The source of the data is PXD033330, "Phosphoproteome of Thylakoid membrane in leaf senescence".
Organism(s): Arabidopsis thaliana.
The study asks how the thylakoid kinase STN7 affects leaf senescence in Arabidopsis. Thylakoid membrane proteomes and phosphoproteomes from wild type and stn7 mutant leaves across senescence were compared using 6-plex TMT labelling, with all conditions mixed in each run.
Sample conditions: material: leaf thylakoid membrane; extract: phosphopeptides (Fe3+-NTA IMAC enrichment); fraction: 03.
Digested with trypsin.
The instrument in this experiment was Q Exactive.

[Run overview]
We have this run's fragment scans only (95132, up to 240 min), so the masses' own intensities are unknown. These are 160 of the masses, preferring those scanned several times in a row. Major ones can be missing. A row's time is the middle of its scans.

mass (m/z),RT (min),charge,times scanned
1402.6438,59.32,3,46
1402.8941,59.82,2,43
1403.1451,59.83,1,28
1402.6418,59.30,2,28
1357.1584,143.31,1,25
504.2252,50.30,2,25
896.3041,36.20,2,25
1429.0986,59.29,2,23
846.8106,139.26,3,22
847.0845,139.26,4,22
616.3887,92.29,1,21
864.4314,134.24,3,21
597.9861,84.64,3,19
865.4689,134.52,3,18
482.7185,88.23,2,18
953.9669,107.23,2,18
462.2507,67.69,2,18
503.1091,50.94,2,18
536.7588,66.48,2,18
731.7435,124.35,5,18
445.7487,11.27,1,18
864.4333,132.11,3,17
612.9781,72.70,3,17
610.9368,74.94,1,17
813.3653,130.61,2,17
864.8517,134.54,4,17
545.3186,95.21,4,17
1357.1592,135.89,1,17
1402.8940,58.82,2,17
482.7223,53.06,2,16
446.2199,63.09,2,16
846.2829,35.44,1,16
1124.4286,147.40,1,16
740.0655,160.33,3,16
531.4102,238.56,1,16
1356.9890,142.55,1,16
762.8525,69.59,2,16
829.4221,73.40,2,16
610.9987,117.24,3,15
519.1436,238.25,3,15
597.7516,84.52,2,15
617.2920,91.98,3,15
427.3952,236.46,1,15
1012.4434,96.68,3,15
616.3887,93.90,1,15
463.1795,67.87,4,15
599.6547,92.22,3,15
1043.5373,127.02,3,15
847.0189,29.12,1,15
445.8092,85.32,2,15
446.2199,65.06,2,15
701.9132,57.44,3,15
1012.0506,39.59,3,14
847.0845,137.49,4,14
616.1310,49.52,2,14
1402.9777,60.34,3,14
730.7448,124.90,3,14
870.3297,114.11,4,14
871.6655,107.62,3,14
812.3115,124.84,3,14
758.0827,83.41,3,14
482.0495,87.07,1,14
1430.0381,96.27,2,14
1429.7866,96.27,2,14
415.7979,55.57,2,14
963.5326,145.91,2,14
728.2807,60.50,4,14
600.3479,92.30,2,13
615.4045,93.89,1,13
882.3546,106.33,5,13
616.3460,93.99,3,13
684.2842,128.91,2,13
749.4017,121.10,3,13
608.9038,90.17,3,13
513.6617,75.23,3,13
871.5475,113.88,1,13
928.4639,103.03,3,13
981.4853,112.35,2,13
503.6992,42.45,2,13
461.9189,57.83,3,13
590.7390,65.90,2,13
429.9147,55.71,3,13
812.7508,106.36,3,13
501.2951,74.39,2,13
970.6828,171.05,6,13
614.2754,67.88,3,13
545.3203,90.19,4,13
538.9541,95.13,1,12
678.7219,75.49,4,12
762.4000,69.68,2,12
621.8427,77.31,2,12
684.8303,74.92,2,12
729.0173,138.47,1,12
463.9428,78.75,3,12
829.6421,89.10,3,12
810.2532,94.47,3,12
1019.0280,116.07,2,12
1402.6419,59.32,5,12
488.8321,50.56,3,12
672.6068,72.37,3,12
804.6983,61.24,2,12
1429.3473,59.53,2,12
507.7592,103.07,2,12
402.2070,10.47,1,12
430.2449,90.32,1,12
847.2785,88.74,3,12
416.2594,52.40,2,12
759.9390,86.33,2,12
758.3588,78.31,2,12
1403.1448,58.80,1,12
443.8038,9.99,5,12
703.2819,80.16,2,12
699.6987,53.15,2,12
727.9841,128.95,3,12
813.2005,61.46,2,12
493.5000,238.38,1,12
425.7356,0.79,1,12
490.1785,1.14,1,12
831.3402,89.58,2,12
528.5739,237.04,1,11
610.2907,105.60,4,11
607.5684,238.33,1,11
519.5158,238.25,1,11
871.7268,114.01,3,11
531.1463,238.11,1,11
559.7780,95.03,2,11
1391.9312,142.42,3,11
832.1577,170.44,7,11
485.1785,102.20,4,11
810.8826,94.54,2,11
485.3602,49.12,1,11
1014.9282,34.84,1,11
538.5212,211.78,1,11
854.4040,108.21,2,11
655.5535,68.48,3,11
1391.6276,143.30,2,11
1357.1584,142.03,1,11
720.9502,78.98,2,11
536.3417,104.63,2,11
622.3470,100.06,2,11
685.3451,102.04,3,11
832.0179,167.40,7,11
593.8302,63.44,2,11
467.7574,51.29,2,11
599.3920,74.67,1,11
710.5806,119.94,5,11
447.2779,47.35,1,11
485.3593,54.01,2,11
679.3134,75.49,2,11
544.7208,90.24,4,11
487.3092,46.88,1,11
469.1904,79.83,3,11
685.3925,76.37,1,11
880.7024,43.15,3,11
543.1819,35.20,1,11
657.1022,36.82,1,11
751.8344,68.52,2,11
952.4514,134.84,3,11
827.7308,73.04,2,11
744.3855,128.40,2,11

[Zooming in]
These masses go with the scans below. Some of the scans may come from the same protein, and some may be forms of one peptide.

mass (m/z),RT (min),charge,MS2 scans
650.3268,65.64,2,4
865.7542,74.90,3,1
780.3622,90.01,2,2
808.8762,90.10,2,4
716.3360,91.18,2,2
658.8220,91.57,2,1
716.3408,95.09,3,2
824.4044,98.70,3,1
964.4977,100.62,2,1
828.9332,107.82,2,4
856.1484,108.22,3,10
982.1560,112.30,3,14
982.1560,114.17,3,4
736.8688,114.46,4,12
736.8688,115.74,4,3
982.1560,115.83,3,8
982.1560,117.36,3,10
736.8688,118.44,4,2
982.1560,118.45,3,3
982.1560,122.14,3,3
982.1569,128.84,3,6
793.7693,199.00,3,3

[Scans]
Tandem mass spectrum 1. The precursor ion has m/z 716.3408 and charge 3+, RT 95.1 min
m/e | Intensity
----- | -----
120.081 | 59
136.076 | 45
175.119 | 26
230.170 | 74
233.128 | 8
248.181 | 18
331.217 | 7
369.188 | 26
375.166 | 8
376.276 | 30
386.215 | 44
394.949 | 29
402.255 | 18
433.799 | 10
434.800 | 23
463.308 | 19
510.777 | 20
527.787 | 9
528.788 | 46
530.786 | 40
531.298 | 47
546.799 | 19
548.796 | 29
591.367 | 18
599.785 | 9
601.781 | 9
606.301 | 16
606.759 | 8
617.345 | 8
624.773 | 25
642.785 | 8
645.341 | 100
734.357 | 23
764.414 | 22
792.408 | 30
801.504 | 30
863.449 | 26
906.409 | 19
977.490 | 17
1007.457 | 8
Peak labels: 175.119 -> y1, 386.215 -> y4, 606.301 -> y6, 734.357 -> y7, 906.409 -> y9, 1007.457 -> y10, 642.785 -> y12^2, 331.217 -> b1, 402.255 -> b2, 531.298 -> b3, 645.341 -> b4, 792.408 -> b5, 863.449 -> b6, 977.490 -> b7, 369.188 -> y4-17, 617.345 -> a4, 764.414 -> a5, 375.166 -> internal GYPG, 120.081 -> immonium F, 136.076 -> immonium Y, 230.170 -> whole tag
Matches:
1. [TMT6plex]-TAENFANYTGDQGYPGGR 99%
From: Chlorophyll a-b binding protein, chloroplastic (AN1_LOCUS1714, A0A654EA44)

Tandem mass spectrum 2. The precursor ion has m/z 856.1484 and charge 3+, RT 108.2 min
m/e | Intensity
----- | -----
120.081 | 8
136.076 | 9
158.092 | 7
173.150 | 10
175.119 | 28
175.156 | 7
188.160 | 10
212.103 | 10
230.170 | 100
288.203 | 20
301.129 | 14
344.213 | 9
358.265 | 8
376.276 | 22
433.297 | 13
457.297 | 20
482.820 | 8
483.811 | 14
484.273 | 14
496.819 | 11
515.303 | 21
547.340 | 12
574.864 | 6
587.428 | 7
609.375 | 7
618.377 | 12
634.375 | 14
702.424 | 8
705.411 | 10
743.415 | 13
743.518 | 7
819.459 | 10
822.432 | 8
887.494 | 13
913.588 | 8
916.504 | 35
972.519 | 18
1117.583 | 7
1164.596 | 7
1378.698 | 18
Peak labels: 376.276 -> y1, 433.297 -> y2, 547.340 -> y3, 634.375 -> y4, 705.411 -> y5, 819.459 -> y6, 916.504 -> y7, 515.303 -> y8^2, 587.428 -> b1, 743.518 -> b3, 358.265 -> y1-18, 913.588 -> b5-98, 457.297 -> b5-98^2, 230.170 -> whole tag
Matches:
1. [TMT6plex]-K[TMT6plex]GVTS[Phospho]PVGSVSLPNASNGK[TMT6plex] 90%
2. [TMT6plex]-K[TMT6plex]GVT[Phospho]SPVGSVSLPNASNGK[TMT6plex] 10%
From: Protein CLMP1 (CLMP1, O48802)

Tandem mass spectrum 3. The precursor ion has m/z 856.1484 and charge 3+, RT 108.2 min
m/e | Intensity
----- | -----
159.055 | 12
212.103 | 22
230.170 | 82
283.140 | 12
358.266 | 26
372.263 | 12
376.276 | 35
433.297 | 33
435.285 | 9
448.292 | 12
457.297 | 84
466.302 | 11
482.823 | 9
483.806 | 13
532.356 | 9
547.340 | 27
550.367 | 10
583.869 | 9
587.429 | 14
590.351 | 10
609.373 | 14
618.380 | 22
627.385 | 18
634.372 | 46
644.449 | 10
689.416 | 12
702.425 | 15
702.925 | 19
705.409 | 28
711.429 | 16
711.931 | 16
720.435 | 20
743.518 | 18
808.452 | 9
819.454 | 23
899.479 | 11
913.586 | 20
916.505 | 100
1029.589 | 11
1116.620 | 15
The same precursor as scan 2 and at about the same time. Shared peaks include scan 2's b3, y1, y2, y3, y4, y5, y6 and y7.
Peak labels: 376.276 -> y1, 433.297 -> y2, 547.340 -> y3, 634.372 -> y4, 705.409 -> y5, 819.454 -> y6, 916.505 -> y7, 1029.589 -> y8, 1116.620 -> y9, 587.429 -> b1, 644.449 -> b2, 743.518 -> b3, 372.263 -> b3^2, 358.266 -> y1-18, 899.479 -> y7-17, 913.586 -> b5-98, 457.297 -> b5-98^2, 583.869 -> b8-98^2, 627.385 -> b9-98^2, 720.435 -> b11-98^2, 212.103 -> internal PN, 283.140 -> internal PNA, 230.170 -> whole tag
Matches:
1. [TMT6plex]-K[TMT6plex]GVTS[Phospho]PVGSVSLPNASNGK[TMT6plex] 90%
2. [TMT6plex]-K[TMT6plex]GVT[Phospho]SPVGSVSLPNASNGK[TMT6plex] 10%
From: Protein CLMP1 (CLMP1, O48802)

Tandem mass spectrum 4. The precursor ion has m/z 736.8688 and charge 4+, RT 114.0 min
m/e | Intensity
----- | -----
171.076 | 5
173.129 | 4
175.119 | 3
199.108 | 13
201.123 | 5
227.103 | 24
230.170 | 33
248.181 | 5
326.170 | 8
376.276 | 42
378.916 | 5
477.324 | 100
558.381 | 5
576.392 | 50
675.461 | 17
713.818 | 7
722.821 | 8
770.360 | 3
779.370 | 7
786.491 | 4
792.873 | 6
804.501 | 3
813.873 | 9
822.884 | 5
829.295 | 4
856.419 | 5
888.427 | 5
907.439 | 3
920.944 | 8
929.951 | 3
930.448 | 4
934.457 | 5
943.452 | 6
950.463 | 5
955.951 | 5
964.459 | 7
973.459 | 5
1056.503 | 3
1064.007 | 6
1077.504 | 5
Peak labels: 376.276 -> y1, 477.324 -> y2, 576.392 -> y3, 675.461 -> y4, 804.501 -> y5, 558.381 -> y3-18, 786.491 -> y5-18, 829.295 -> b7-98, 722.821 -> b10-98^2, 779.370 -> b11-98^2, 822.884 -> b12-98^2, 929.951 -> b14-98^2, 973.459 -> b15-98^2, 173.129 -> internal LS-28, 199.108 -> internal PE-28, 201.123 -> internal LS, 227.103 -> internal PE, 326.170 -> internal PEV, 230.170 -> whole tag, 930.448 -> b14-98^2 isotope
Matches:
1. [Acetyl]-SS[Phospho]DDERDEK[TMT6plex]ELSLTSPEVVTK[TMT6plex] 55%
2. [Acetyl]-S[Phospho]SDDERDEK[TMT6plex]ELSLTSPEVVTK[TMT6plex] 45%
From: ERBB-3 BINDING PROTEIN 1 (EBP1, Q96327)

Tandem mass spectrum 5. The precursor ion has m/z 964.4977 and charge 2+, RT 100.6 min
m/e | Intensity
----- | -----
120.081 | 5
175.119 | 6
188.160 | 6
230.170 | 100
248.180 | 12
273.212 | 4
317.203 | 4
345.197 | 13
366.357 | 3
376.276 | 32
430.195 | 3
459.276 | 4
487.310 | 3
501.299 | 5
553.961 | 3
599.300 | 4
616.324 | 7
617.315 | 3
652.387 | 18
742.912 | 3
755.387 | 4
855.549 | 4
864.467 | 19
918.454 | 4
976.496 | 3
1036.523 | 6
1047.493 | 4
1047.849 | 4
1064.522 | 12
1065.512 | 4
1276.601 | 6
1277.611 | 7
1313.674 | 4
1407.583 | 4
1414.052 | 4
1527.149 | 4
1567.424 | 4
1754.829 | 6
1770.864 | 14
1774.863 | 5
Peak labels: 376.276 -> y1, 652.387 -> y3, 864.467 -> y5, 345.197 -> b1, 501.299 -> b2, 616.324 -> b3, 1064.522 -> b7, 1276.601 -> b9, 487.310 -> y2-18, 599.300 -> b3-17, 755.387 -> b5-17, 918.454 -> b6-17, 1047.493 -> b7-17, 317.203 -> a1, 1036.523 -> a7, 120.081 -> immonium F, 230.170 -> whole tag, 1277.611 -> b9 isotope
Matches:
1. [TMT6plex]-N[Deamidated]RDGVYEPDFEK[TMT6plex] 99%
From: Chlorophyll a-b binding protein, chloroplastic (AN1_LOCUS1714, A0A654EA44)

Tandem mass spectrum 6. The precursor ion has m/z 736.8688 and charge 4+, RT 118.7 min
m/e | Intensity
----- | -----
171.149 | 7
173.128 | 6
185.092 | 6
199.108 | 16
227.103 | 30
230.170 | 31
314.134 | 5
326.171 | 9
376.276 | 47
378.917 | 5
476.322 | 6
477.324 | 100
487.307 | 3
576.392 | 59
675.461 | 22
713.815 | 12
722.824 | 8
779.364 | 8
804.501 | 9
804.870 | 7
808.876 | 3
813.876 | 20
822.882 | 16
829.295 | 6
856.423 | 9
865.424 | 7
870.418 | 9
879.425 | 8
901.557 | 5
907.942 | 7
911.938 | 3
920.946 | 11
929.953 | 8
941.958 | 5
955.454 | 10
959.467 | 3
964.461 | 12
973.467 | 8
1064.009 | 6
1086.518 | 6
Peak labels: 376.276 -> y1, 477.324 -> y2, 576.392 -> y3, 675.461 -> y4, 804.501 -> y5, 901.557 -> y6, 829.295 -> b7-98, 722.824 -> b10-98^2, 779.364 -> b11-98^2, 822.882 -> b12-98^2, 879.425 -> b13-98^2, 929.953 -> b14-98^2, 973.467 -> b15-98^2, 1086.518 -> b17-98^2, 185.092 -> internal SP, 199.108 -> internal PE-28, 227.103 -> internal PE, 314.134 -> internal SPE, 326.171 -> internal PEV, 487.307 -> internal EK[TMT6plex], 230.170 -> whole tag
Matches:
1. [Acetyl]-SS[Phospho]DDERDEK[TMT6plex]ELSLTSPEVVTK[TMT6plex] 55%
2. [Acetyl]-S[Phospho]SDDERDEK[TMT6plex]ELSLTSPEVVTK[TMT6plex] 45%
From: ERBB-3 BINDING PROTEIN 1 (EBP1, Q96327)

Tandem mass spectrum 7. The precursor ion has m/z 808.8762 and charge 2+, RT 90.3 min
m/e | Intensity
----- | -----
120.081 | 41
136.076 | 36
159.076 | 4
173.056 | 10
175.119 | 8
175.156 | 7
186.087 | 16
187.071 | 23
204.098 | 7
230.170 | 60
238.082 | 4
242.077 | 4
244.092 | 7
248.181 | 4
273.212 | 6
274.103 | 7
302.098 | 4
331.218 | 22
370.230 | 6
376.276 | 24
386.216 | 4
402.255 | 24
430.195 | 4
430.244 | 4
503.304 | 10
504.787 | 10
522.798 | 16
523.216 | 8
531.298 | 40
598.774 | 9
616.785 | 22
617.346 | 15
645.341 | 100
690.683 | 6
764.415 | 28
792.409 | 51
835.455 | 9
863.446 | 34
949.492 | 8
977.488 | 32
Compared with scan 1, the neutral mass is about 530.26 Da lighter. The peaks in common include that scan's b1, b2, b3, b4, b5, b6 and b7. Shifted by that mass: that scan's y7 to 204.098 (y2 here).
Peak labels: 204.098 -> y2, 331.218 -> b1, 402.255 -> b2, 531.298 -> b3, 645.341 -> b4, 792.409 -> b5, 863.446 -> b6, 977.488 -> b7, 186.087 -> y2-18, 187.071 -> y2-17, 302.098 -> y3-17, 503.304 -> a3, 617.346 -> a4, 764.415 -> a5, 835.455 -> a6, 949.492 -> a7, 159.076 -> internal TG, 173.056 -> internal GD, 244.092 -> internal EN, 274.103 -> internal TGD, 120.081 -> immonium F, 136.076 -> immonium Y, 230.170 -> whole tag
Matches:
1. [TMT6plex]-TAENFANYTGDQG 99%
From: Chlorophyll a-b binding protein, chloroplastic (AN1_LOCUS1714, A0A654EA44)

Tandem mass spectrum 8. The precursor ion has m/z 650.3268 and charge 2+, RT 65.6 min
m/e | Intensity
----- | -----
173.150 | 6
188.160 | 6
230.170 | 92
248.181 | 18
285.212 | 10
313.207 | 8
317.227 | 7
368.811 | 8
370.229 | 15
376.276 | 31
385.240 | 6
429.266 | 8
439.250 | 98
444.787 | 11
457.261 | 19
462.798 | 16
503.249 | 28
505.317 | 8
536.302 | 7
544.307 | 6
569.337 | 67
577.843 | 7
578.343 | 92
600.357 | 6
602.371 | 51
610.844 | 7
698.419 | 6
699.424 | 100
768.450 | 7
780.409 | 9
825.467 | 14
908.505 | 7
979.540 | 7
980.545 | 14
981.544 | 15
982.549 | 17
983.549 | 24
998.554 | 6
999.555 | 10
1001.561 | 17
Peak labels: 376.276 -> y1, 505.317 -> y2, 602.371 -> y3, 699.424 -> y4, 768.450 -> y5-98, 825.467 -> y6-98, 370.229 -> b2-64, 503.249 -> b3-98, 230.170 -> whole tag
Matches:
1. [TMT6plex]-M[Oxidation]GS[Phospho]PPEK[TMT6plex] 99%
From: Cyclin-T1-5 (CYCT1-5, Q9FKE6)

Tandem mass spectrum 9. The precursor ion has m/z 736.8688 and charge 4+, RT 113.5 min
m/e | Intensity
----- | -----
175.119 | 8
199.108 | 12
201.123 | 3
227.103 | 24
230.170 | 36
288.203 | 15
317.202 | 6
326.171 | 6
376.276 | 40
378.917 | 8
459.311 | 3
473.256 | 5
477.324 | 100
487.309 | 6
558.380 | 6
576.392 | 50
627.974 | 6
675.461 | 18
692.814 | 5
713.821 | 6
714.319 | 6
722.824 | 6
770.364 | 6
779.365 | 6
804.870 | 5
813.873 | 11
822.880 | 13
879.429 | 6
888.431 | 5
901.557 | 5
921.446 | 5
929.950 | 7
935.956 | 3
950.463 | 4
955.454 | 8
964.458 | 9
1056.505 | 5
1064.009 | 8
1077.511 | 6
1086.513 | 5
Peak labels: 376.276 -> y1, 477.324 -> y2, 576.392 -> y3, 675.461 -> y4, 901.557 -> y6, 714.319 -> b16^3, 459.311 -> y2-18, 558.380 -> y3-18, 722.824 -> b10-98^2, 779.365 -> b11-98^2, 822.880 -> b12-98^2, 879.429 -> b13-98^2, 929.950 -> b14-98^2, 1086.513 -> b17-98^2, 199.108 -> internal PE-28, 201.123 -> internal LS, 227.103 -> internal PE, 326.171 -> internal PEV, 487.309 -> internal EK[TMT6plex], 230.170 -> whole tag
Matches:
1. [Acetyl]-SS[Phospho]DDERDEK[TMT6plex]ELSLTSPEVVTK[TMT6plex] 60%
2. [Acetyl]-S[Phospho]SDDERDEK[TMT6plex]ELSLTSPEVVTK[TMT6plex] 40%
From: ERBB-3 BINDING PROTEIN 1 (EBP1, Q96327)

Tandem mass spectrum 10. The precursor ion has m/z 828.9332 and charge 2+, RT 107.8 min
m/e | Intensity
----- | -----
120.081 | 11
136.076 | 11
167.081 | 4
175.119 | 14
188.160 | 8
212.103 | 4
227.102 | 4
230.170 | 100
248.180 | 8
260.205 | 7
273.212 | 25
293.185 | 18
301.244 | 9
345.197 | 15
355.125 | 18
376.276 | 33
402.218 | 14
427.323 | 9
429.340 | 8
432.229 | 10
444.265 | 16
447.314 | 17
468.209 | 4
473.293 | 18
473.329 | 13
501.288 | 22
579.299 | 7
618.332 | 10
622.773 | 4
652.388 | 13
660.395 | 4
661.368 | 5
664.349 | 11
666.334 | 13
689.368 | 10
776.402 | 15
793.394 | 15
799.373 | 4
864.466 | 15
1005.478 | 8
Against scan 5, the neutral mass is about 271.13 Da lighter. The peaks in common include that scan's y1, y3 and y5. Shifted by that mass: that scan's b3 to 345.197 (b1 here), b7 to 793.394 (b5 here), b9 to 1005.478 (b7 here).
Peak labels: 376.276 -> y1, 652.388 -> y3, 864.466 -> y5, 345.197 -> b1, 402.218 -> b2, 501.288 -> b3, 664.349 -> b4, 793.394 -> b5, 1005.478 -> b7, 473.293 -> a3, 120.081 -> immonium F, 136.076 -> immonium Y, 230.170 -> whole tag
Matches:
1. [TMT6plex]-DGVYEPDFEK[TMT6plex] 99%
From: Chlorophyll a-b binding protein, chloroplastic (AN1_LOCUS1714, A0A654EA44)

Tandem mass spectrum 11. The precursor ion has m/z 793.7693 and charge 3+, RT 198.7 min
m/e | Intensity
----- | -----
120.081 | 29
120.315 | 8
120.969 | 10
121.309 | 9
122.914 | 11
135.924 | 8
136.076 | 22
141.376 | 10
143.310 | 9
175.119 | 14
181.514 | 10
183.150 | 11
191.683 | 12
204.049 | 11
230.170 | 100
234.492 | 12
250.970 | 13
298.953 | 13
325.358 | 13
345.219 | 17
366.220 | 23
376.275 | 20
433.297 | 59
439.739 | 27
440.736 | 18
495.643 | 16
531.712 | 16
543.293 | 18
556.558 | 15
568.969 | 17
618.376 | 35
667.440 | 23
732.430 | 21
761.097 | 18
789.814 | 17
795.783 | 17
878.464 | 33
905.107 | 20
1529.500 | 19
Peak labels: 376.275 -> y1, 433.297 -> y2, 618.376 -> y4, 878.464 -> b6, 120.081 -> immonium F, 136.076 -> immonium Y, 230.170 -> whole tag
Matches:
1. [TMT6plex]-LAM[Oxidation]VAM[Oxidation]LIFYFEAGQGK[TMT6plex] 90%
From: Chlorophyll a-b binding protein, chloroplastic (AN1_LOCUS1714, A0A654EA44)

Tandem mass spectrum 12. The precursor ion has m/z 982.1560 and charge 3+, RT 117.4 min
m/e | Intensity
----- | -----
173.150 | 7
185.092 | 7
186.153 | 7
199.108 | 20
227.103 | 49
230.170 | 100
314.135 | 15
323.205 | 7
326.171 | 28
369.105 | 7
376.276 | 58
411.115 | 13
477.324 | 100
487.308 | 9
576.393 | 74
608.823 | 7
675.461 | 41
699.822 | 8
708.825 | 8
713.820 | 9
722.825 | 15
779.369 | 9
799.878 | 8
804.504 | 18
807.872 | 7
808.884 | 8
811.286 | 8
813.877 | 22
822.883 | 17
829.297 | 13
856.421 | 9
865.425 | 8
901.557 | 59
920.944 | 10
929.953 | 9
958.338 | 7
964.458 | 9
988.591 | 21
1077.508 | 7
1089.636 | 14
Peak labels: 376.276 -> y1, 477.324 -> y2, 576.393 -> y3, 675.461 -> y4, 804.504 -> y5, 901.557 -> y6, 988.591 -> y7, 1089.636 -> y8, 829.297 -> b7-98, 958.338 -> b8-98, 722.825 -> b10-98^2, 779.369 -> b11-98^2, 822.883 -> b12-98^2, 929.953 -> b14-98^2, 185.092 -> internal SP, 199.108 -> internal PE-28, 227.103 -> internal PE, 314.135 -> internal SPE, 326.171 -> internal PEV, 487.308 -> internal EK[TMT6plex], 230.170 -> whole tag
Matches:
1. [Acetyl]-S[Phospho]SDDERDEK[TMT6plex]ELSLTSPEVVTK[TMT6plex] 60%
2. [Acetyl]-SS[Phospho]DDERDEK[TMT6plex]ELSLTSPEVVTK[TMT6plex] 35%
From: ERBB-3 BINDING PROTEIN 1 (EBP1, Q96327)

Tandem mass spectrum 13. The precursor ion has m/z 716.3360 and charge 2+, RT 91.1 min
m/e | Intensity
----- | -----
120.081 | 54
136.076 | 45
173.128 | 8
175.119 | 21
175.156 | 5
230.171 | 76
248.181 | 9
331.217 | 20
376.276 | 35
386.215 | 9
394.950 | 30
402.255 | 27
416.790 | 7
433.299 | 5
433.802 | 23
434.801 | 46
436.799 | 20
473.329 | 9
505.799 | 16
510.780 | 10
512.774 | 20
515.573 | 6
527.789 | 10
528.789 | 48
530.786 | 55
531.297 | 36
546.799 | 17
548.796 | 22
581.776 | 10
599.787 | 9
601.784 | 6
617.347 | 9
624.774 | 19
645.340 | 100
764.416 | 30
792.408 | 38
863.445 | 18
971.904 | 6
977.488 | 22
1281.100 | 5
Relative to scan 7, this peptide measures about 185.08 Da lighter. Recurring here: that scan's b1, b2, b3, b4, b5, b6 and b7.
Peak labels: 331.217 -> b1, 402.255 -> b2, 531.297 -> b3, 645.340 -> b4, 792.408 -> b5, 863.445 -> b6, 977.488 -> b7, 617.347 -> a4, 764.416 -> a5, 120.081 -> immonium F, 136.076 -> immonium Y, 230.171 -> whole tag
Matches:
1. [TMT6plex]-TAENFANYTGD 99%
From: Chlorophyll a-b binding protein, chloroplastic (AN1_LOCUS1714, A0A654EA44)

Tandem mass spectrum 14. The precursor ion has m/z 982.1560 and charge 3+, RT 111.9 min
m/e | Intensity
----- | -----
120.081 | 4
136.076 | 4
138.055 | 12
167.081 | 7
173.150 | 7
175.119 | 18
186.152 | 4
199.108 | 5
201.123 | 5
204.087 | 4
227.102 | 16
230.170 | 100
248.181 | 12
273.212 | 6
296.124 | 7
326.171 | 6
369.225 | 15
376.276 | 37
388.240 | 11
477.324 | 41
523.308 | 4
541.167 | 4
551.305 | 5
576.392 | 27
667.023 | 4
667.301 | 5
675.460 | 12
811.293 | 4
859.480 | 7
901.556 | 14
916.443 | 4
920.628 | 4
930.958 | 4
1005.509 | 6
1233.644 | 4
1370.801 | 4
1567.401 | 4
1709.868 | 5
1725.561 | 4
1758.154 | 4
Peak labels: 376.276 -> y1, 477.324 -> y2, 576.392 -> y3, 675.460 -> y4, 901.556 -> y6, 667.301 -> b9^2, 326.171 -> internal PEV, 230.170 -> whole tag
Matches:
1. [Acetyl]-SSDDERDEK[TMT6plex]ELSLTS[Phospho]PEVVTK[TMT6plex] 55%
2. [Acetyl]-SSDDERDEK[TMT6plex]ELS[Phospho]LTSPEVVTK[TMT6plex] 15%
3. [Acetyl]-SSDDERDEK[TMT6plex]ELSLT[Phospho]SPEVVTK[TMT6plex] 10%
From: ERBB-3 BINDING PROTEIN 1 (EBP1, Q96327)

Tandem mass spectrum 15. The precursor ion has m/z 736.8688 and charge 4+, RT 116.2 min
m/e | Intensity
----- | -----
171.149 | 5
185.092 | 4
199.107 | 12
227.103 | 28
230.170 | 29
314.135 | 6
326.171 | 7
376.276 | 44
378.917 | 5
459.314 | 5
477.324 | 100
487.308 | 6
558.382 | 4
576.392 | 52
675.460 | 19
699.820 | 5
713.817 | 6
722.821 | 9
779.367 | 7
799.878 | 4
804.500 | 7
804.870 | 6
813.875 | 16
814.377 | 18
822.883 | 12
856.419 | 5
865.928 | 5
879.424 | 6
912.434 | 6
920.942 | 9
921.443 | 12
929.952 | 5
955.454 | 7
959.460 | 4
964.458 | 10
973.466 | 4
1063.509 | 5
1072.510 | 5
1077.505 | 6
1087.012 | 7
Peak labels: 376.276 -> y1, 477.324 -> y2, 576.392 -> y3, 675.460 -> y4, 804.500 -> y5, 459.314 -> y2-18, 558.382 -> y3-18, 722.821 -> b10-98^2, 779.367 -> b11-98^2, 822.883 -> b12-98^2, 879.424 -> b13-98^2, 929.952 -> b14-98^2, 973.466 -> b15-98^2, 185.092 -> internal SP, 199.107 -> internal PE-28, 227.103 -> internal PE, 314.135 -> internal SPE, 326.171 -> internal PEV, 487.308 -> internal EK[TMT6plex], 230.170 -> whole tag
Matches:
1. [Acetyl]-SS[Phospho]DDERDEK[TMT6plex]ELSLTSPEVVTK[TMT6plex] 55%
2. [Acetyl]-S[Phospho]SDDERDEK[TMT6plex]ELSLTSPEVVTK[TMT6plex] 40%
From: ERBB-3 BINDING PROTEIN 1 (EBP1, Q96327)

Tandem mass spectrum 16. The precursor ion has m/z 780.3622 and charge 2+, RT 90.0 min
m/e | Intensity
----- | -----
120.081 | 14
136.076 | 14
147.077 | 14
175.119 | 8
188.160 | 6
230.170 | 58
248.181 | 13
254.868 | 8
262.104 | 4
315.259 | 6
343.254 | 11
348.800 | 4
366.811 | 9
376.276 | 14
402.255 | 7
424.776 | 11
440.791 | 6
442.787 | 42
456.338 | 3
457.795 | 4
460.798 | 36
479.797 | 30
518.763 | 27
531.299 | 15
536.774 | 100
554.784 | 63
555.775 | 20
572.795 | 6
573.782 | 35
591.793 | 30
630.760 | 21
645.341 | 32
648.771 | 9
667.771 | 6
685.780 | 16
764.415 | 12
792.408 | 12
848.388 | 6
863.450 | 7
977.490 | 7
Relative to scan 7, the neutral mass is about 57.03 Da lighter. The peaks in common include that scan's b2, b3, b4, b5, b6 and b7.
Peak labels: 147.077 -> y1, 262.104 -> y2, 402.255 -> b2, 531.299 -> b3, 645.341 -> b4, 792.408 -> b5, 863.450 -> b6, 977.490 -> b7, 764.415 -> a5, 120.081 -> immonium F, 136.076 -> immonium Y, 230.170 -> whole tag
Matches:
1. [TMT6plex]-TAENFANYTGDQ 99%
From: Chlorophyll a-b binding protein, chloroplastic (AN1_LOCUS1714, A0A654EA44)

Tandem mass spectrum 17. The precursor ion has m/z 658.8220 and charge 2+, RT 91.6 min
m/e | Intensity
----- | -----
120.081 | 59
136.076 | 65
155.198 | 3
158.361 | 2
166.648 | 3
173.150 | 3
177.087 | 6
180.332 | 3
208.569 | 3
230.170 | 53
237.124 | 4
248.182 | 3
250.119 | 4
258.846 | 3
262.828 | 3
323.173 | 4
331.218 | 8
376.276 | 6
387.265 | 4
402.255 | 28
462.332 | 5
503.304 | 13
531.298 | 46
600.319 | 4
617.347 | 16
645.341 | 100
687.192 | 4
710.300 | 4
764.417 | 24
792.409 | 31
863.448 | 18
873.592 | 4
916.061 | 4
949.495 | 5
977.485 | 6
Against scan 13, the neutral mass is about 115.03 Da lighter. The peaks in common include scan 13's b1, b2, b3, b4, b5, b6 and b7.
Peak labels: 177.087 -> y2, 331.218 -> b1, 402.255 -> b2, 531.298 -> b3, 645.341 -> b4, 792.409 -> b5, 863.448 -> b6, 977.485 -> b7, 503.304 -> a3, 617.347 -> a4, 764.417 -> a5, 949.495 -> a7, 120.081 -> immonium F, 136.076 -> immonium Y, 230.170 -> whole tag
Matches:
1. [TMT6plex]-TAENFANYTG 99%
From: Chlorophyll a-b binding protein, chloroplastic (AN1_LOCUS1714, A0A654EA44)

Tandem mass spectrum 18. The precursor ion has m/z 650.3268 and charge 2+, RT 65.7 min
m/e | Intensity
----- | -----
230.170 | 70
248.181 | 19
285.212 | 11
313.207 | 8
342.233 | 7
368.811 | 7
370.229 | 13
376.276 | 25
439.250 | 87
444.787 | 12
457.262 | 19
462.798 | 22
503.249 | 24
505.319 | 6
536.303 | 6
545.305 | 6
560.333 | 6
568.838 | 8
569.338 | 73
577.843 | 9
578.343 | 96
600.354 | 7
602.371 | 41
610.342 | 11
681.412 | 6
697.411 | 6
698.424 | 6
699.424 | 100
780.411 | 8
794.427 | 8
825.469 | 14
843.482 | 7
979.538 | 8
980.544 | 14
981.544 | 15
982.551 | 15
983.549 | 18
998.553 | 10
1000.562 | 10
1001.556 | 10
The same precursor as scan 8 and at about the same time. The peaks in common include that scan's y1, y2, y3 and y4.
Peak labels: 376.276 -> y1, 505.319 -> y2, 602.371 -> y3, 699.424 -> y4, 681.412 -> y4-18, 825.469 -> y6-98, 370.229 -> b2-64, 503.249 -> b3-98, 230.170 -> whole tag
Matches:
1. [TMT6plex]-M[Oxidation]GS[Phospho]PPEK[TMT6plex] 99%
From: Cyclin-T1-5 (CYCT1-5, Q9FKE6)

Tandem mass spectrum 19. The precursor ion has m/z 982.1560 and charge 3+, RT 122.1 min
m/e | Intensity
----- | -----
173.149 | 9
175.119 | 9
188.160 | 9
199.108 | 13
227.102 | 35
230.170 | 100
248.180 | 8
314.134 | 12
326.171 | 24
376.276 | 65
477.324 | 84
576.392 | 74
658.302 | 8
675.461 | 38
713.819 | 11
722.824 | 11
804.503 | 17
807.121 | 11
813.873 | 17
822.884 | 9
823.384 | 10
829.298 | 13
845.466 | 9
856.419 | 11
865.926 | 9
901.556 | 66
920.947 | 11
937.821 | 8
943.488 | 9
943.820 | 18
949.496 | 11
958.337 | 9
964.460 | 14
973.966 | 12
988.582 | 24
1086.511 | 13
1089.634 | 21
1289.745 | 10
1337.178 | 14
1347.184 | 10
Peak labels: 376.276 -> y1, 477.324 -> y2, 576.392 -> y3, 675.461 -> y4, 804.503 -> y5, 901.556 -> y6, 988.582 -> y7, 1089.634 -> y8, 1289.745 -> y10, 829.298 -> b7-98, 958.337 -> b8-98, 658.302 -> b9-98^2, 722.824 -> b10-98^2, 822.884 -> b12-98^2, 1086.511 -> b17-98^2, 949.496 -> precursor-98^3, 199.108 -> internal PE-28, 227.102 -> internal PE, 314.134 -> internal SPE, 326.171 -> internal PEV, 230.170 -> whole tag, 823.384 -> b12-98^2 isotope
Matches:
1. [Acetyl]-S[Phospho]SDDERDEK[TMT6plex]ELSLTSPEVVTK[TMT6plex] 65%
2. [Acetyl]-SS[Phospho]DDERDEK[TMT6plex]ELSLTSPEVVTK[TMT6plex] 35%
From: ERBB-3 BINDING PROTEIN 1 (EBP1, Q96327)

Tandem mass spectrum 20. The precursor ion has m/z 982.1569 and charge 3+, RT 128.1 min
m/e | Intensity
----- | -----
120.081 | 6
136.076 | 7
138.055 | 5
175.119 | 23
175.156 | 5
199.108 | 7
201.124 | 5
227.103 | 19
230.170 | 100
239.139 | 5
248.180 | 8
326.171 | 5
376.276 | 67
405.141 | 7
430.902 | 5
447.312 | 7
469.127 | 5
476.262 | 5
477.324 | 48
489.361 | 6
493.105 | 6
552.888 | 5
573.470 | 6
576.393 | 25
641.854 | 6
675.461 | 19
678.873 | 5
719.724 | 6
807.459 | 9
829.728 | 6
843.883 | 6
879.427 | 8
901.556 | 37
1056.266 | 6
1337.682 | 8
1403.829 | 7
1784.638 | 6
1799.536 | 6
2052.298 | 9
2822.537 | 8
Peak labels: 376.276 -> y1, 477.324 -> y2, 576.393 -> y3, 675.461 -> y4, 901.556 -> y6, 879.427 -> b13-98^2, 326.171 -> internal PEV, 230.170 -> whole tag
Matches:
1. [Acetyl]-S[Phospho]SDDERDEK[TMT6plex]ELSLTSPEVVTK[TMT6plex] 35%
2. [Acetyl]-SSDDERDEK[TMT6plex]ELS[Phospho]LTSPEVVTK[TMT6plex] 25%
3. [Acetyl]-SS[Phospho]DDERDEK[TMT6plex]ELSLTSPEVVTK[TMT6plex] 20%
4. [Acetyl]-SSDDERDEK[TMT6plex]ELSLTS[Phospho]PEVVTK[TMT6plex] 10%
From: ERBB-3 BINDING PROTEIN 1 (EBP1, Q96327)

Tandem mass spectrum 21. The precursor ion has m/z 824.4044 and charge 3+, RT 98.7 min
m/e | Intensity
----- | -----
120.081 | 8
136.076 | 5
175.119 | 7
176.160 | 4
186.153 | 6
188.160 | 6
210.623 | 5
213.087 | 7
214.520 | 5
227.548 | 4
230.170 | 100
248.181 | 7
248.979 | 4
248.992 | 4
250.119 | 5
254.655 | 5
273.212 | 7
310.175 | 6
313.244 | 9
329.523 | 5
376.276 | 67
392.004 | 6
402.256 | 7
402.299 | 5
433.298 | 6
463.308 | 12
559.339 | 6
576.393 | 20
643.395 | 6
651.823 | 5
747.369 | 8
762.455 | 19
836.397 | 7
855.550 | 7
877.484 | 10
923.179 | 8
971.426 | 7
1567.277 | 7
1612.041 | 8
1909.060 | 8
Peak labels: 376.276 -> y1, 463.308 -> y2, 576.393 -> y3, 762.455 -> y5, 877.484 -> y6, 747.369 -> b4, 230.170 -> whole tag
Matches:
1. [TMT6plex]-NM[Oxidation]QQLNQS[Phospho]PDIDGELSK[TMT6plex] 90%
From: EMB2765 (AXX17_At2g35650, A0A178VV92)

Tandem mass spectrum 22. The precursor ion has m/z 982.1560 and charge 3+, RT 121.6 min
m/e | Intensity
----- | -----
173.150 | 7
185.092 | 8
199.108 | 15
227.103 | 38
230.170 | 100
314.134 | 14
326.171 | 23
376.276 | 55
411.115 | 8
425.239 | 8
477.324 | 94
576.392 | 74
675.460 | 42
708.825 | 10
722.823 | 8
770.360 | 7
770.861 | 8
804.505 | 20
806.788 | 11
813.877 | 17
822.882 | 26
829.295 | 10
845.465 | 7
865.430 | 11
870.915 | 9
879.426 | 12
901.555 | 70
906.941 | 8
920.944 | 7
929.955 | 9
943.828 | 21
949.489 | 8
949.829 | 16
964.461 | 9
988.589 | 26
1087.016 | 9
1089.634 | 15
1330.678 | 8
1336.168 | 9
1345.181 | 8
Peak labels: 376.276 -> y1, 477.324 -> y2, 576.392 -> y3, 675.460 -> y4, 804.505 -> y5, 901.555 -> y6, 988.589 -> y7, 1089.634 -> y8, 829.295 -> b7-98, 722.823 -> b10-98^2, 822.882 -> b12-98^2, 879.426 -> b13-98^2, 929.955 -> b14-98^2, 949.489 -> precursor-98^3, 185.092 -> internal SP, 199.108 -> internal PE-28, 227.103 -> internal PE, 314.134 -> internal SPE, 326.171 -> internal PEV, 425.239 -> internal PEVV, 230.170 -> whole tag, 949.829 -> precursor-98^3 isotope
Matches:
1. [Acetyl]-S[Phospho]SDDERDEK[TMT6plex]ELSLTSPEVVTK[TMT6plex] 60%
2. [Acetyl]-SS[Phospho]DDERDEK[TMT6plex]ELSLTSPEVVTK[TMT6plex] 35%
From: ERBB-3 BINDING PROTEIN 1 (EBP1, Q96327)

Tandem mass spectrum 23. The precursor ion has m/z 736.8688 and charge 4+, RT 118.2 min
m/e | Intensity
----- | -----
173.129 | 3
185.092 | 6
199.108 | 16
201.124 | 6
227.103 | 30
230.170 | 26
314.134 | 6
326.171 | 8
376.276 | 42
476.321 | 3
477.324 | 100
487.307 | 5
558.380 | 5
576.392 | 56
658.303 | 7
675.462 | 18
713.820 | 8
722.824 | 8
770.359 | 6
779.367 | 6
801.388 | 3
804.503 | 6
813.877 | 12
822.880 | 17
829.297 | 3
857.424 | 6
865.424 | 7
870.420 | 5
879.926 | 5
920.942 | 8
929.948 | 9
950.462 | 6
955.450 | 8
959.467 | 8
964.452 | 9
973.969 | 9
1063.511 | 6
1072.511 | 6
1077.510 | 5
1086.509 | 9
Peak labels: 376.276 -> y1, 477.324 -> y2, 576.392 -> y3, 675.462 -> y4, 804.503 -> y5, 558.380 -> y3-18, 829.297 -> b7-98, 658.303 -> b9-98^2, 722.824 -> b10-98^2, 779.367 -> b11-98^2, 822.880 -> b12-98^2, 929.948 -> b14-98^2, 1086.509 -> b17-98^2, 173.129 -> internal LS-28, 185.092 -> internal SP, 199.108 -> internal PE-28, 201.124 -> internal LS, 227.103 -> internal PE, 314.134 -> internal SPE, 326.171 -> internal PEV, 487.307 -> internal EK[TMT6plex], 230.170 -> whole tag
Matches:
1. [Acetyl]-SS[Phospho]DDERDEK[TMT6plex]ELSLTSPEVVTK[TMT6plex] 60%
2. [Acetyl]-S[Phospho]SDDERDEK[TMT6plex]ELSLTSPEVVTK[TMT6plex] 40%
From: ERBB-3 BINDING PROTEIN 1 (EBP1, Q96327)

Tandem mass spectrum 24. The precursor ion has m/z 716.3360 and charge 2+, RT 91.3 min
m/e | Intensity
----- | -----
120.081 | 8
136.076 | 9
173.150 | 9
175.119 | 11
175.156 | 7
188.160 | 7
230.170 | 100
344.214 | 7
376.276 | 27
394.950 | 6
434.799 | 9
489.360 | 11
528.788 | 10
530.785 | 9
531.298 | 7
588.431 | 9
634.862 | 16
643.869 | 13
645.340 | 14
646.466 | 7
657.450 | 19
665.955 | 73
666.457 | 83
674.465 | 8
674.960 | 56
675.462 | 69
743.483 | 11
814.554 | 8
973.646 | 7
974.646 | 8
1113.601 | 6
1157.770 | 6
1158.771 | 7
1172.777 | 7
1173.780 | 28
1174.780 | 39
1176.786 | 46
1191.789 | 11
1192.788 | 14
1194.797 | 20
Peak labels: 531.298 -> b3, 645.340 -> b4, 120.081 -> immonium F, 136.076 -> immonium Y, 230.170 -> whole tag
Matches:
1. [TMT6plex]-TAENFANYTGD 30%
From: Chlorophyll a-b binding protein, chloroplastic (AN1_LOCUS1714, A0A654EA44), if the peptide is right

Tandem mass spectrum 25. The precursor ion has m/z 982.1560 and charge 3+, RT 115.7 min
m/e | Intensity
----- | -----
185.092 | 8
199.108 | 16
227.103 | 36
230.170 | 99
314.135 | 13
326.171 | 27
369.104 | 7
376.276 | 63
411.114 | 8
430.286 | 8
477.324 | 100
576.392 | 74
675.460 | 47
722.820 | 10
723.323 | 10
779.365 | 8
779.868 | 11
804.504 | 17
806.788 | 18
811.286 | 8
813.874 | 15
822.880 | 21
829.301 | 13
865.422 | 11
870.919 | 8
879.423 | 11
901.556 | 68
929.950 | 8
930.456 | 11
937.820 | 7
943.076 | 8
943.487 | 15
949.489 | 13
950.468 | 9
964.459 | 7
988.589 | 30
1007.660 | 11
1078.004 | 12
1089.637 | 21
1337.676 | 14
Peak labels: 376.276 -> y1, 477.324 -> y2, 576.392 -> y3, 675.460 -> y4, 804.504 -> y5, 901.556 -> y6, 988.589 -> y7, 1089.637 -> y8, 829.301 -> b7-98, 722.820 -> b10-98^2, 779.365 -> b11-98^2, 822.880 -> b12-98^2, 879.423 -> b13-98^2, 929.950 -> b14-98^2, 949.489 -> precursor-98^3, 185.092 -> internal SP, 199.108 -> internal PE-28, 227.103 -> internal PE, 314.135 -> internal SPE, 326.171 -> internal PEV, 230.170 -> whole tag, 723.323 -> b10-98^2 isotope, 779.868 -> b11-98^2 isotope, 930.456 -> b14-98^2 isotope
Matches:
1. [Acetyl]-S[Phospho]SDDERDEK[TMT6plex]ELSLTSPEVVTK[TMT6plex] 60%
2. [Acetyl]-SS[Phospho]DDERDEK[TMT6plex]ELSLTSPEVVTK[TMT6plex] 40%
From: ERBB-3 BINDING PROTEIN 1 (EBP1, Q96327)

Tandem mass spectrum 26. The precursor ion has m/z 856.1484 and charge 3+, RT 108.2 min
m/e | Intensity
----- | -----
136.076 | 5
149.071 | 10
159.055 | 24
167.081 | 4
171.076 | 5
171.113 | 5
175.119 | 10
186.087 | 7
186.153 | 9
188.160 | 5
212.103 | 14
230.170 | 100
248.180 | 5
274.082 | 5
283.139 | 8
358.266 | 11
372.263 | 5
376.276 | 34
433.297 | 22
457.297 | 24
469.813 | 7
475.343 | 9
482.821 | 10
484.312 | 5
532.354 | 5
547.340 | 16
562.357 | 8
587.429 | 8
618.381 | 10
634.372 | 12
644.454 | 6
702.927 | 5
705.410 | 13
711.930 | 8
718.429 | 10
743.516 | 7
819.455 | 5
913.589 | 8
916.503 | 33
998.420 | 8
The same precursor as scan 2 and at about the same time. Shared peaks include that scan's b3, y1, y2, y3, y4, y5, y6 and y7.
Peak labels: 376.276 -> y1, 433.297 -> y2, 547.340 -> y3, 634.372 -> y4, 705.410 -> y5, 819.455 -> y6, 916.503 -> y7, 587.429 -> b1, 644.454 -> b2, 743.516 -> b3, 372.263 -> b3^2, 358.266 -> y1-18, 913.589 -> b5-98, 457.297 -> b5-98^2, 283.139 -> internal PNA, 230.170 -> whole tag
Matches:
1. [TMT6plex]-K[TMT6plex]GVTS[Phospho]PVGSVSLPNASNGK[TMT6plex] 85%
2. [TMT6plex]-K[TMT6plex]GVT[Phospho]SPVGSVSLPNASNGK[TMT6plex] 10%
From: Protein CLMP1 (CLMP1, O48802)

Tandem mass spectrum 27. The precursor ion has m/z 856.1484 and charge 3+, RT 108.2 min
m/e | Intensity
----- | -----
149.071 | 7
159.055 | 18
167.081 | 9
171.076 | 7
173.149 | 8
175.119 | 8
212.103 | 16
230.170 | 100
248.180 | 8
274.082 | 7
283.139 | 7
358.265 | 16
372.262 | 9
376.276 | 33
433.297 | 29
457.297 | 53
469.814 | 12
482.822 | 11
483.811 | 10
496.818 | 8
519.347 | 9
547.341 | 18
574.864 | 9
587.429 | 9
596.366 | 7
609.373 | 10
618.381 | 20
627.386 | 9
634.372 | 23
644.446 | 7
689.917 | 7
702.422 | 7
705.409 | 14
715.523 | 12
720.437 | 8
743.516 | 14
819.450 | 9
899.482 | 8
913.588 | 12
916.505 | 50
The same precursor as scan 2 and at about the same time. Recurring here: that scan's b3, y1, y2, y3, y4, y5, y6 and y7.
Peak labels: 376.276 -> y1, 433.297 -> y2, 547.341 -> y3, 634.372 -> y4, 705.409 -> y5, 819.450 -> y6, 916.505 -> y7, 587.429 -> b1, 644.446 -> b2, 743.516 -> b3, 372.262 -> b3^2, 358.265 -> y1-18, 899.482 -> y7-17, 913.588 -> b5-98, 457.297 -> b5-98^2, 627.386 -> b9-98^2, 720.437 -> b11-98^2, 715.523 -> a3, 212.103 -> internal PN, 283.139 -> internal PNA, 230.170 -> whole tag
Matches:
1. [TMT6plex]-K[TMT6plex]GVTS[Phospho]PVGSVSLPNASNGK[TMT6plex] 90%
2. [TMT6plex]-K[TMT6plex]GVT[Phospho]SPVGSVSLPNASNGK[TMT6plex] 5%
From: Protein CLMP1 (CLMP1, O48802)

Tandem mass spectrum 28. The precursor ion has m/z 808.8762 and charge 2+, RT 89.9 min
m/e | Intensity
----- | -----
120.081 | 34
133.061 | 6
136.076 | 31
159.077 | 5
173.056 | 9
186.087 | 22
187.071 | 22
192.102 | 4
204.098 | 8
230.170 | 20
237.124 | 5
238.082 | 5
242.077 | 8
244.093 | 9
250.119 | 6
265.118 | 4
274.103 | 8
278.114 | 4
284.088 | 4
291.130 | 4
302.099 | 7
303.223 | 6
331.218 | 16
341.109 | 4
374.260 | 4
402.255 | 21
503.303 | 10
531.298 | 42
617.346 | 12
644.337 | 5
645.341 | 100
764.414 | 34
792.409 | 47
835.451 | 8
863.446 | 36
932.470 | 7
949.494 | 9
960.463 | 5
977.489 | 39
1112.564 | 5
Same precursor as scan 7 and at about the same time. Shared peaks include that scan's b1, b2, b3, b4, b5, b6, b7 and y2.
Peak labels: 204.098 -> y2, 331.218 -> b1, 402.255 -> b2, 531.298 -> b3, 645.341 -> b4, 792.409 -> b5, 863.446 -> b6, 977.489 -> b7, 186.087 -> y2-18, 187.071 -> y2-17, 302.099 -> y3-17, 960.463 -> b7-17, 303.223 -> a1, 374.260 -> a2, 503.303 -> a3, 617.346 -> a4, 764.414 -> a5, 835.451 -> a6, 949.494 -> a7, 159.077 -> internal TG, 173.056 -> internal GD, 237.124 -> internal YT-28, 244.093 -> internal EN, 250.119 -> internal NY-28, 265.118 -> internal YT, 274.103 -> internal TGD, 278.114 -> internal NY, 120.081 -> immonium F, 136.076 -> immonium Y, 230.170 -> whole tag
Matches:
1. [TMT6plex]-TAENFANYTGDQG 99%
From: Chlorophyll a-b binding protein, chloroplastic (AN1_LOCUS1714, A0A654EA44)

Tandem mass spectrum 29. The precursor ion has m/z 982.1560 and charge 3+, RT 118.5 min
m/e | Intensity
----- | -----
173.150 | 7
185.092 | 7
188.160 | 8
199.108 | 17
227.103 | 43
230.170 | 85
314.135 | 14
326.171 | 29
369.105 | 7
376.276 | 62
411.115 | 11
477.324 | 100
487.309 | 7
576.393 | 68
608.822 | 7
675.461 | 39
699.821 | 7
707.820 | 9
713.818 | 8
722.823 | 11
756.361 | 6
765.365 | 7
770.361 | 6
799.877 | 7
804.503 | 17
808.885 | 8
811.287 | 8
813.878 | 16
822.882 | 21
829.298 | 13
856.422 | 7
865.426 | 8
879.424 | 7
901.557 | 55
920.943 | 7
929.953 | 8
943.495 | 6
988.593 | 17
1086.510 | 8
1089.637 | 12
Peak labels: 376.276 -> y1, 477.324 -> y2, 576.393 -> y3, 675.461 -> y4, 804.503 -> y5, 901.557 -> y6, 988.593 -> y7, 1089.637 -> y8, 829.298 -> b7-98, 722.823 -> b10-98^2, 822.882 -> b12-98^2, 879.424 -> b13-98^2, 929.953 -> b14-98^2, 1086.510 -> b17-98^2, 185.092 -> internal SP, 199.108 -> internal PE-28, 227.103 -> internal PE, 314.135 -> internal SPE, 326.171 -> internal PEV, 487.309 -> internal EK[TMT6plex], 230.170 -> whole tag
Matches:
1. [Acetyl]-S[Phospho]SDDERDEK[TMT6plex]ELSLTSPEVVTK[TMT6plex] 55%
2. [Acetyl]-SS[Phospho]DDERDEK[TMT6plex]ELSLTSPEVVTK[TMT6plex] 40%
From: ERBB-3 BINDING PROTEIN 1 (EBP1, Q96327)

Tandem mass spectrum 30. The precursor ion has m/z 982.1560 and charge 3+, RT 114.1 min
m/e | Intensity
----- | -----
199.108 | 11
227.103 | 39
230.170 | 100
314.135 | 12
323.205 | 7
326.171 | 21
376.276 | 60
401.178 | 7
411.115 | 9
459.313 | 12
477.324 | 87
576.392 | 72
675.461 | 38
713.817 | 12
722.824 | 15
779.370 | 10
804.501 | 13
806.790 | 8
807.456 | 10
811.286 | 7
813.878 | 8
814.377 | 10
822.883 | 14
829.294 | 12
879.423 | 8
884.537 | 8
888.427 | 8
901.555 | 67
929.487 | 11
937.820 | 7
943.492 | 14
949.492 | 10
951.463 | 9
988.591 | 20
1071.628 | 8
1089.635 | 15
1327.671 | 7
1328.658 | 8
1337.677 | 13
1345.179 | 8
Peak labels: 376.276 -> y1, 477.324 -> y2, 576.392 -> y3, 675.461 -> y4, 804.501 -> y5, 901.555 -> y6, 988.591 -> y7, 1089.635 -> y8, 459.313 -> y2-18, 884.537 -> y6-17, 1071.628 -> y8-18, 829.294 -> b7-98, 722.824 -> b10-98^2, 779.370 -> b11-98^2, 822.883 -> b12-98^2, 879.423 -> b13-98^2, 949.492 -> precursor-98^3, 199.108 -> internal PE-28, 227.103 -> internal PE, 314.135 -> internal SPE, 326.171 -> internal PEV, 401.178 -> internal DER, 230.170 -> whole tag
Matches:
1. [Acetyl]-S[Phospho]SDDERDEK[TMT6plex]ELSLTSPEVVTK[TMT6plex] 55%
2. [Acetyl]-SS[Phospho]DDERDEK[TMT6plex]ELSLTSPEVVTK[TMT6plex] 40%
From: ERBB-3 BINDING PROTEIN 1 (EBP1, Q96327)

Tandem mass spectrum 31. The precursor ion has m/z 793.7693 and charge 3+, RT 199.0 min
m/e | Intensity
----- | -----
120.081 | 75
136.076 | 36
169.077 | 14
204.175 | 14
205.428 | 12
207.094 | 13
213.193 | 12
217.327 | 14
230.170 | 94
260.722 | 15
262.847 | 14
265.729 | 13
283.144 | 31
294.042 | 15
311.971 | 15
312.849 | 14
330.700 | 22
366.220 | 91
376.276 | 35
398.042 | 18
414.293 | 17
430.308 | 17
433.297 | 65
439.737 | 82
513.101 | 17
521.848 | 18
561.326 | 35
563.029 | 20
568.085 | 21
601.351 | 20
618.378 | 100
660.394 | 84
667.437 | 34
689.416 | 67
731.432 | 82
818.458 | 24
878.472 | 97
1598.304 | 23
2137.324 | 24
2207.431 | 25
The same precursor as scan 11 and at about the same time. Recurring here: that scan's b6, y1, y2 and y4.
Peak labels: 376.276 -> y1, 433.297 -> y2, 618.378 -> y4, 689.416 -> y5, 818.458 -> y6, 414.293 -> b2, 561.326 -> b3, 660.394 -> b4, 731.432 -> b5, 878.472 -> b6, 601.351 -> y4-17, 667.437 -> b5-64, 120.081 -> immonium F, 136.076 -> immonium Y, 230.170 -> whole tag
Matches:
1. [TMT6plex]-LAM[Oxidation]VAM[Oxidation]LIFYFEAGQGK[TMT6plex] 99%
From: Chlorophyll a-b binding protein, chloroplastic (AN1_LOCUS1714, A0A654EA44)

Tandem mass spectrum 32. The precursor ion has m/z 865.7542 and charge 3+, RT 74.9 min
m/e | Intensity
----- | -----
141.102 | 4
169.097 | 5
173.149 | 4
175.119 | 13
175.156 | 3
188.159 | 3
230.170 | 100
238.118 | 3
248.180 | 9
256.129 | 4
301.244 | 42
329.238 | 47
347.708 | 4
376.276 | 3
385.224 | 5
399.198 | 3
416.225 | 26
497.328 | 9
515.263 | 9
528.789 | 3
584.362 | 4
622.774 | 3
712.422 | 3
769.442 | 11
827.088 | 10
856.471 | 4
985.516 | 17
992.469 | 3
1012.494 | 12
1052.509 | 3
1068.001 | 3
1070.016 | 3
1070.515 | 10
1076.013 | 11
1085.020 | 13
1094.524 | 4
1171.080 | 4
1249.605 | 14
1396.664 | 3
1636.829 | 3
Peak labels: 175.119 -> y1, 416.225 -> y4, 515.263 -> y11^2, 329.238 -> b1, 497.328 -> b3, 584.362 -> b4, 712.422 -> b5, 769.442 -> b6, 856.471 -> b7, 985.516 -> b8, 399.198 -> y4-17, 1012.494 -> y11-17, 1085.020 -> y23-98^2, 301.244 -> a1, 141.102 -> internal PA-28, 169.097 -> internal PA, 238.118 -> internal PAS-18, 256.129 -> internal PAS, 230.170 -> whole tag
Matches:
1. [TMT6plex]-VPASQGSEVES[Phospho]SVGGGSAQRPGSR 50%
2. [TMT6plex]-VPASQGSEVESS[Phospho]VGGGSAQRPGSR 40%
From: Cyclin-T1-5 (CYCT1-5, Q9FKE6)

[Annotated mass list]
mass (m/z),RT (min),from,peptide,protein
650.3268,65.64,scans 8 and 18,[TMT6plex]-M[Oxidation]GS[Phospho]PPEK[TMT6plex],CYCT1-5
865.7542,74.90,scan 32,[TMT6plex]-VPASQGSEVES[Phospho]SVGGGSAQRPGSR (site uncertain),CYCT1-5
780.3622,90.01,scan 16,[TMT6plex]-TAENFANYTGDQ,"Chlorophyll a-b binding protein, chloroplastic (A0A654EA44)"
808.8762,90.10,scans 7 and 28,[TMT6plex]-TAENFANYTGDQG,"Chlorophyll a-b binding protein, chloroplastic (A0A654EA44)"
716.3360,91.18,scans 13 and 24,[TMT6plex]-TAENFANYTGD,"Chlorophyll a-b binding protein, chloroplastic (A0A654EA44)"
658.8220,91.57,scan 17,[TMT6plex]-TAENFANYTG,"Chlorophyll a-b binding protein, chloroplastic (A0A654EA44)"
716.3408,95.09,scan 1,[TMT6plex]-TAENFANYTGDQGYPGGR,"Chlorophyll a-b binding protein, chloroplastic (A0A654EA44)"
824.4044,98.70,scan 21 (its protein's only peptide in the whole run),[TMT6plex]-NM[Oxidation]QQLNQS[Phospho]PDIDGELSK[TMT6plex],EMB2765 (A0A178VV92) (rests on one peptide)
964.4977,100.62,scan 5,[TMT6plex]-N[Deamidated]RDGVYEPDFEK[TMT6plex],"Chlorophyll a-b binding protein, chloroplastic (A0A654EA44)"
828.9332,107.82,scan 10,[TMT6plex]-DGVYEPDFEK[TMT6plex],"Chlorophyll a-b binding protein, chloroplastic (A0A654EA44)"
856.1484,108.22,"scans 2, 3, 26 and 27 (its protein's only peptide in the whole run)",[TMT6plex]-K[TMT6plex]GVTS[Phospho]PVGSVSLPNASNGK[TMT6plex] (site uncertain),CLMP1 (rests on one peptide)
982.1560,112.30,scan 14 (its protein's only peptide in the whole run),[Acetyl]-SSDDERDEK[TMT6plex]ELSLTS[Phospho]PEVVTK[TMT6plex] (site uncertain),EBP1 (rests on one peptide)
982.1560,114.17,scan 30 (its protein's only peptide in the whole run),[Acetyl]-S[Phospho]SDDERDEK[TMT6plex]ELSLTSPEVVTK[TMT6plex] (site uncertain),EBP1 (rests on one peptide)
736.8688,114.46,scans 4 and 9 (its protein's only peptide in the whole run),[Acetyl]-SS[Phospho]DDERDEK[TMT6plex]ELSLTSPEVVTK[TMT6plex] (site uncertain),EBP1 (rests on one peptide)
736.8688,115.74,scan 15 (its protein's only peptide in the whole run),[Acetyl]-SS[Phospho]DDERDEK[TMT6plex]ELSLTSPEVVTK[TMT6plex] (site uncertain),EBP1 (rests on one peptide)
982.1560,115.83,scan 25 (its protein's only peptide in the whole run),[Acetyl]-S[Phospho]SDDERDEK[TMT6plex]ELSLTSPEVVTK[TMT6plex] (site uncertain),EBP1 (rests on one peptide)
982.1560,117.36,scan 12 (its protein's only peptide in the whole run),[Acetyl]-S[Phospho]SDDERDEK[TMT6plex]ELSLTSPEVVTK[TMT6plex] (site uncertain),EBP1 (rests on one peptide)
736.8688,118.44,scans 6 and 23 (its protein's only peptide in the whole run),[Acetyl]-SS[Phospho]DDERDEK[TMT6plex]ELSLTSPEVVTK[TMT6plex] (site uncertain),EBP1 (rests on one peptide)
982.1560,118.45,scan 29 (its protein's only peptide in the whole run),[Acetyl]-S[Phospho]SDDERDEK[TMT6plex]ELSLTSPEVVTK[TMT6plex] (site uncertain),EBP1 (rests on one peptide)
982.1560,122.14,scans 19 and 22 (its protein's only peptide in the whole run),[Acetyl]-S[Phospho]SDDERDEK[TMT6plex]ELSLTSPEVVTK[TMT6plex] (site uncertain),EBP1 (rests on one peptide)
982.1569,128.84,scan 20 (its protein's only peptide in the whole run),[Acetyl]-S[Phospho]SDDERDEK[TMT6plex]ELSLTSPEVVTK[TMT6plex] (site uncertain),EBP1 (rests on one peptide)
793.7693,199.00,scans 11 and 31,[TMT6plex]-LAM[Oxidation]VAM[Oxidation]LIFYFEAGQGK[TMT6plex],"Chlorophyll a-b binding protein, chloroplastic (A0A654EA44)"

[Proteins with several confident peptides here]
- Scans 1, 5, 7, 10, 11, 13, 16, 17, 28 and 31: 8 peptides of Chlorophyll a-b binding protein, chloroplastic (AN1_LOCUS1714, A0A654EA44). These scans cover residues 181-198, 209-220 and 234-250 of its 258 residues. Scan 24 may belong here too.
- Scans 8, 18 and 32: 2 peptides of Cyclin-T1-5 (CYCT1-5, Q9FKE6). These scans cover residues 272-295 and 532-538 of its 579 residues.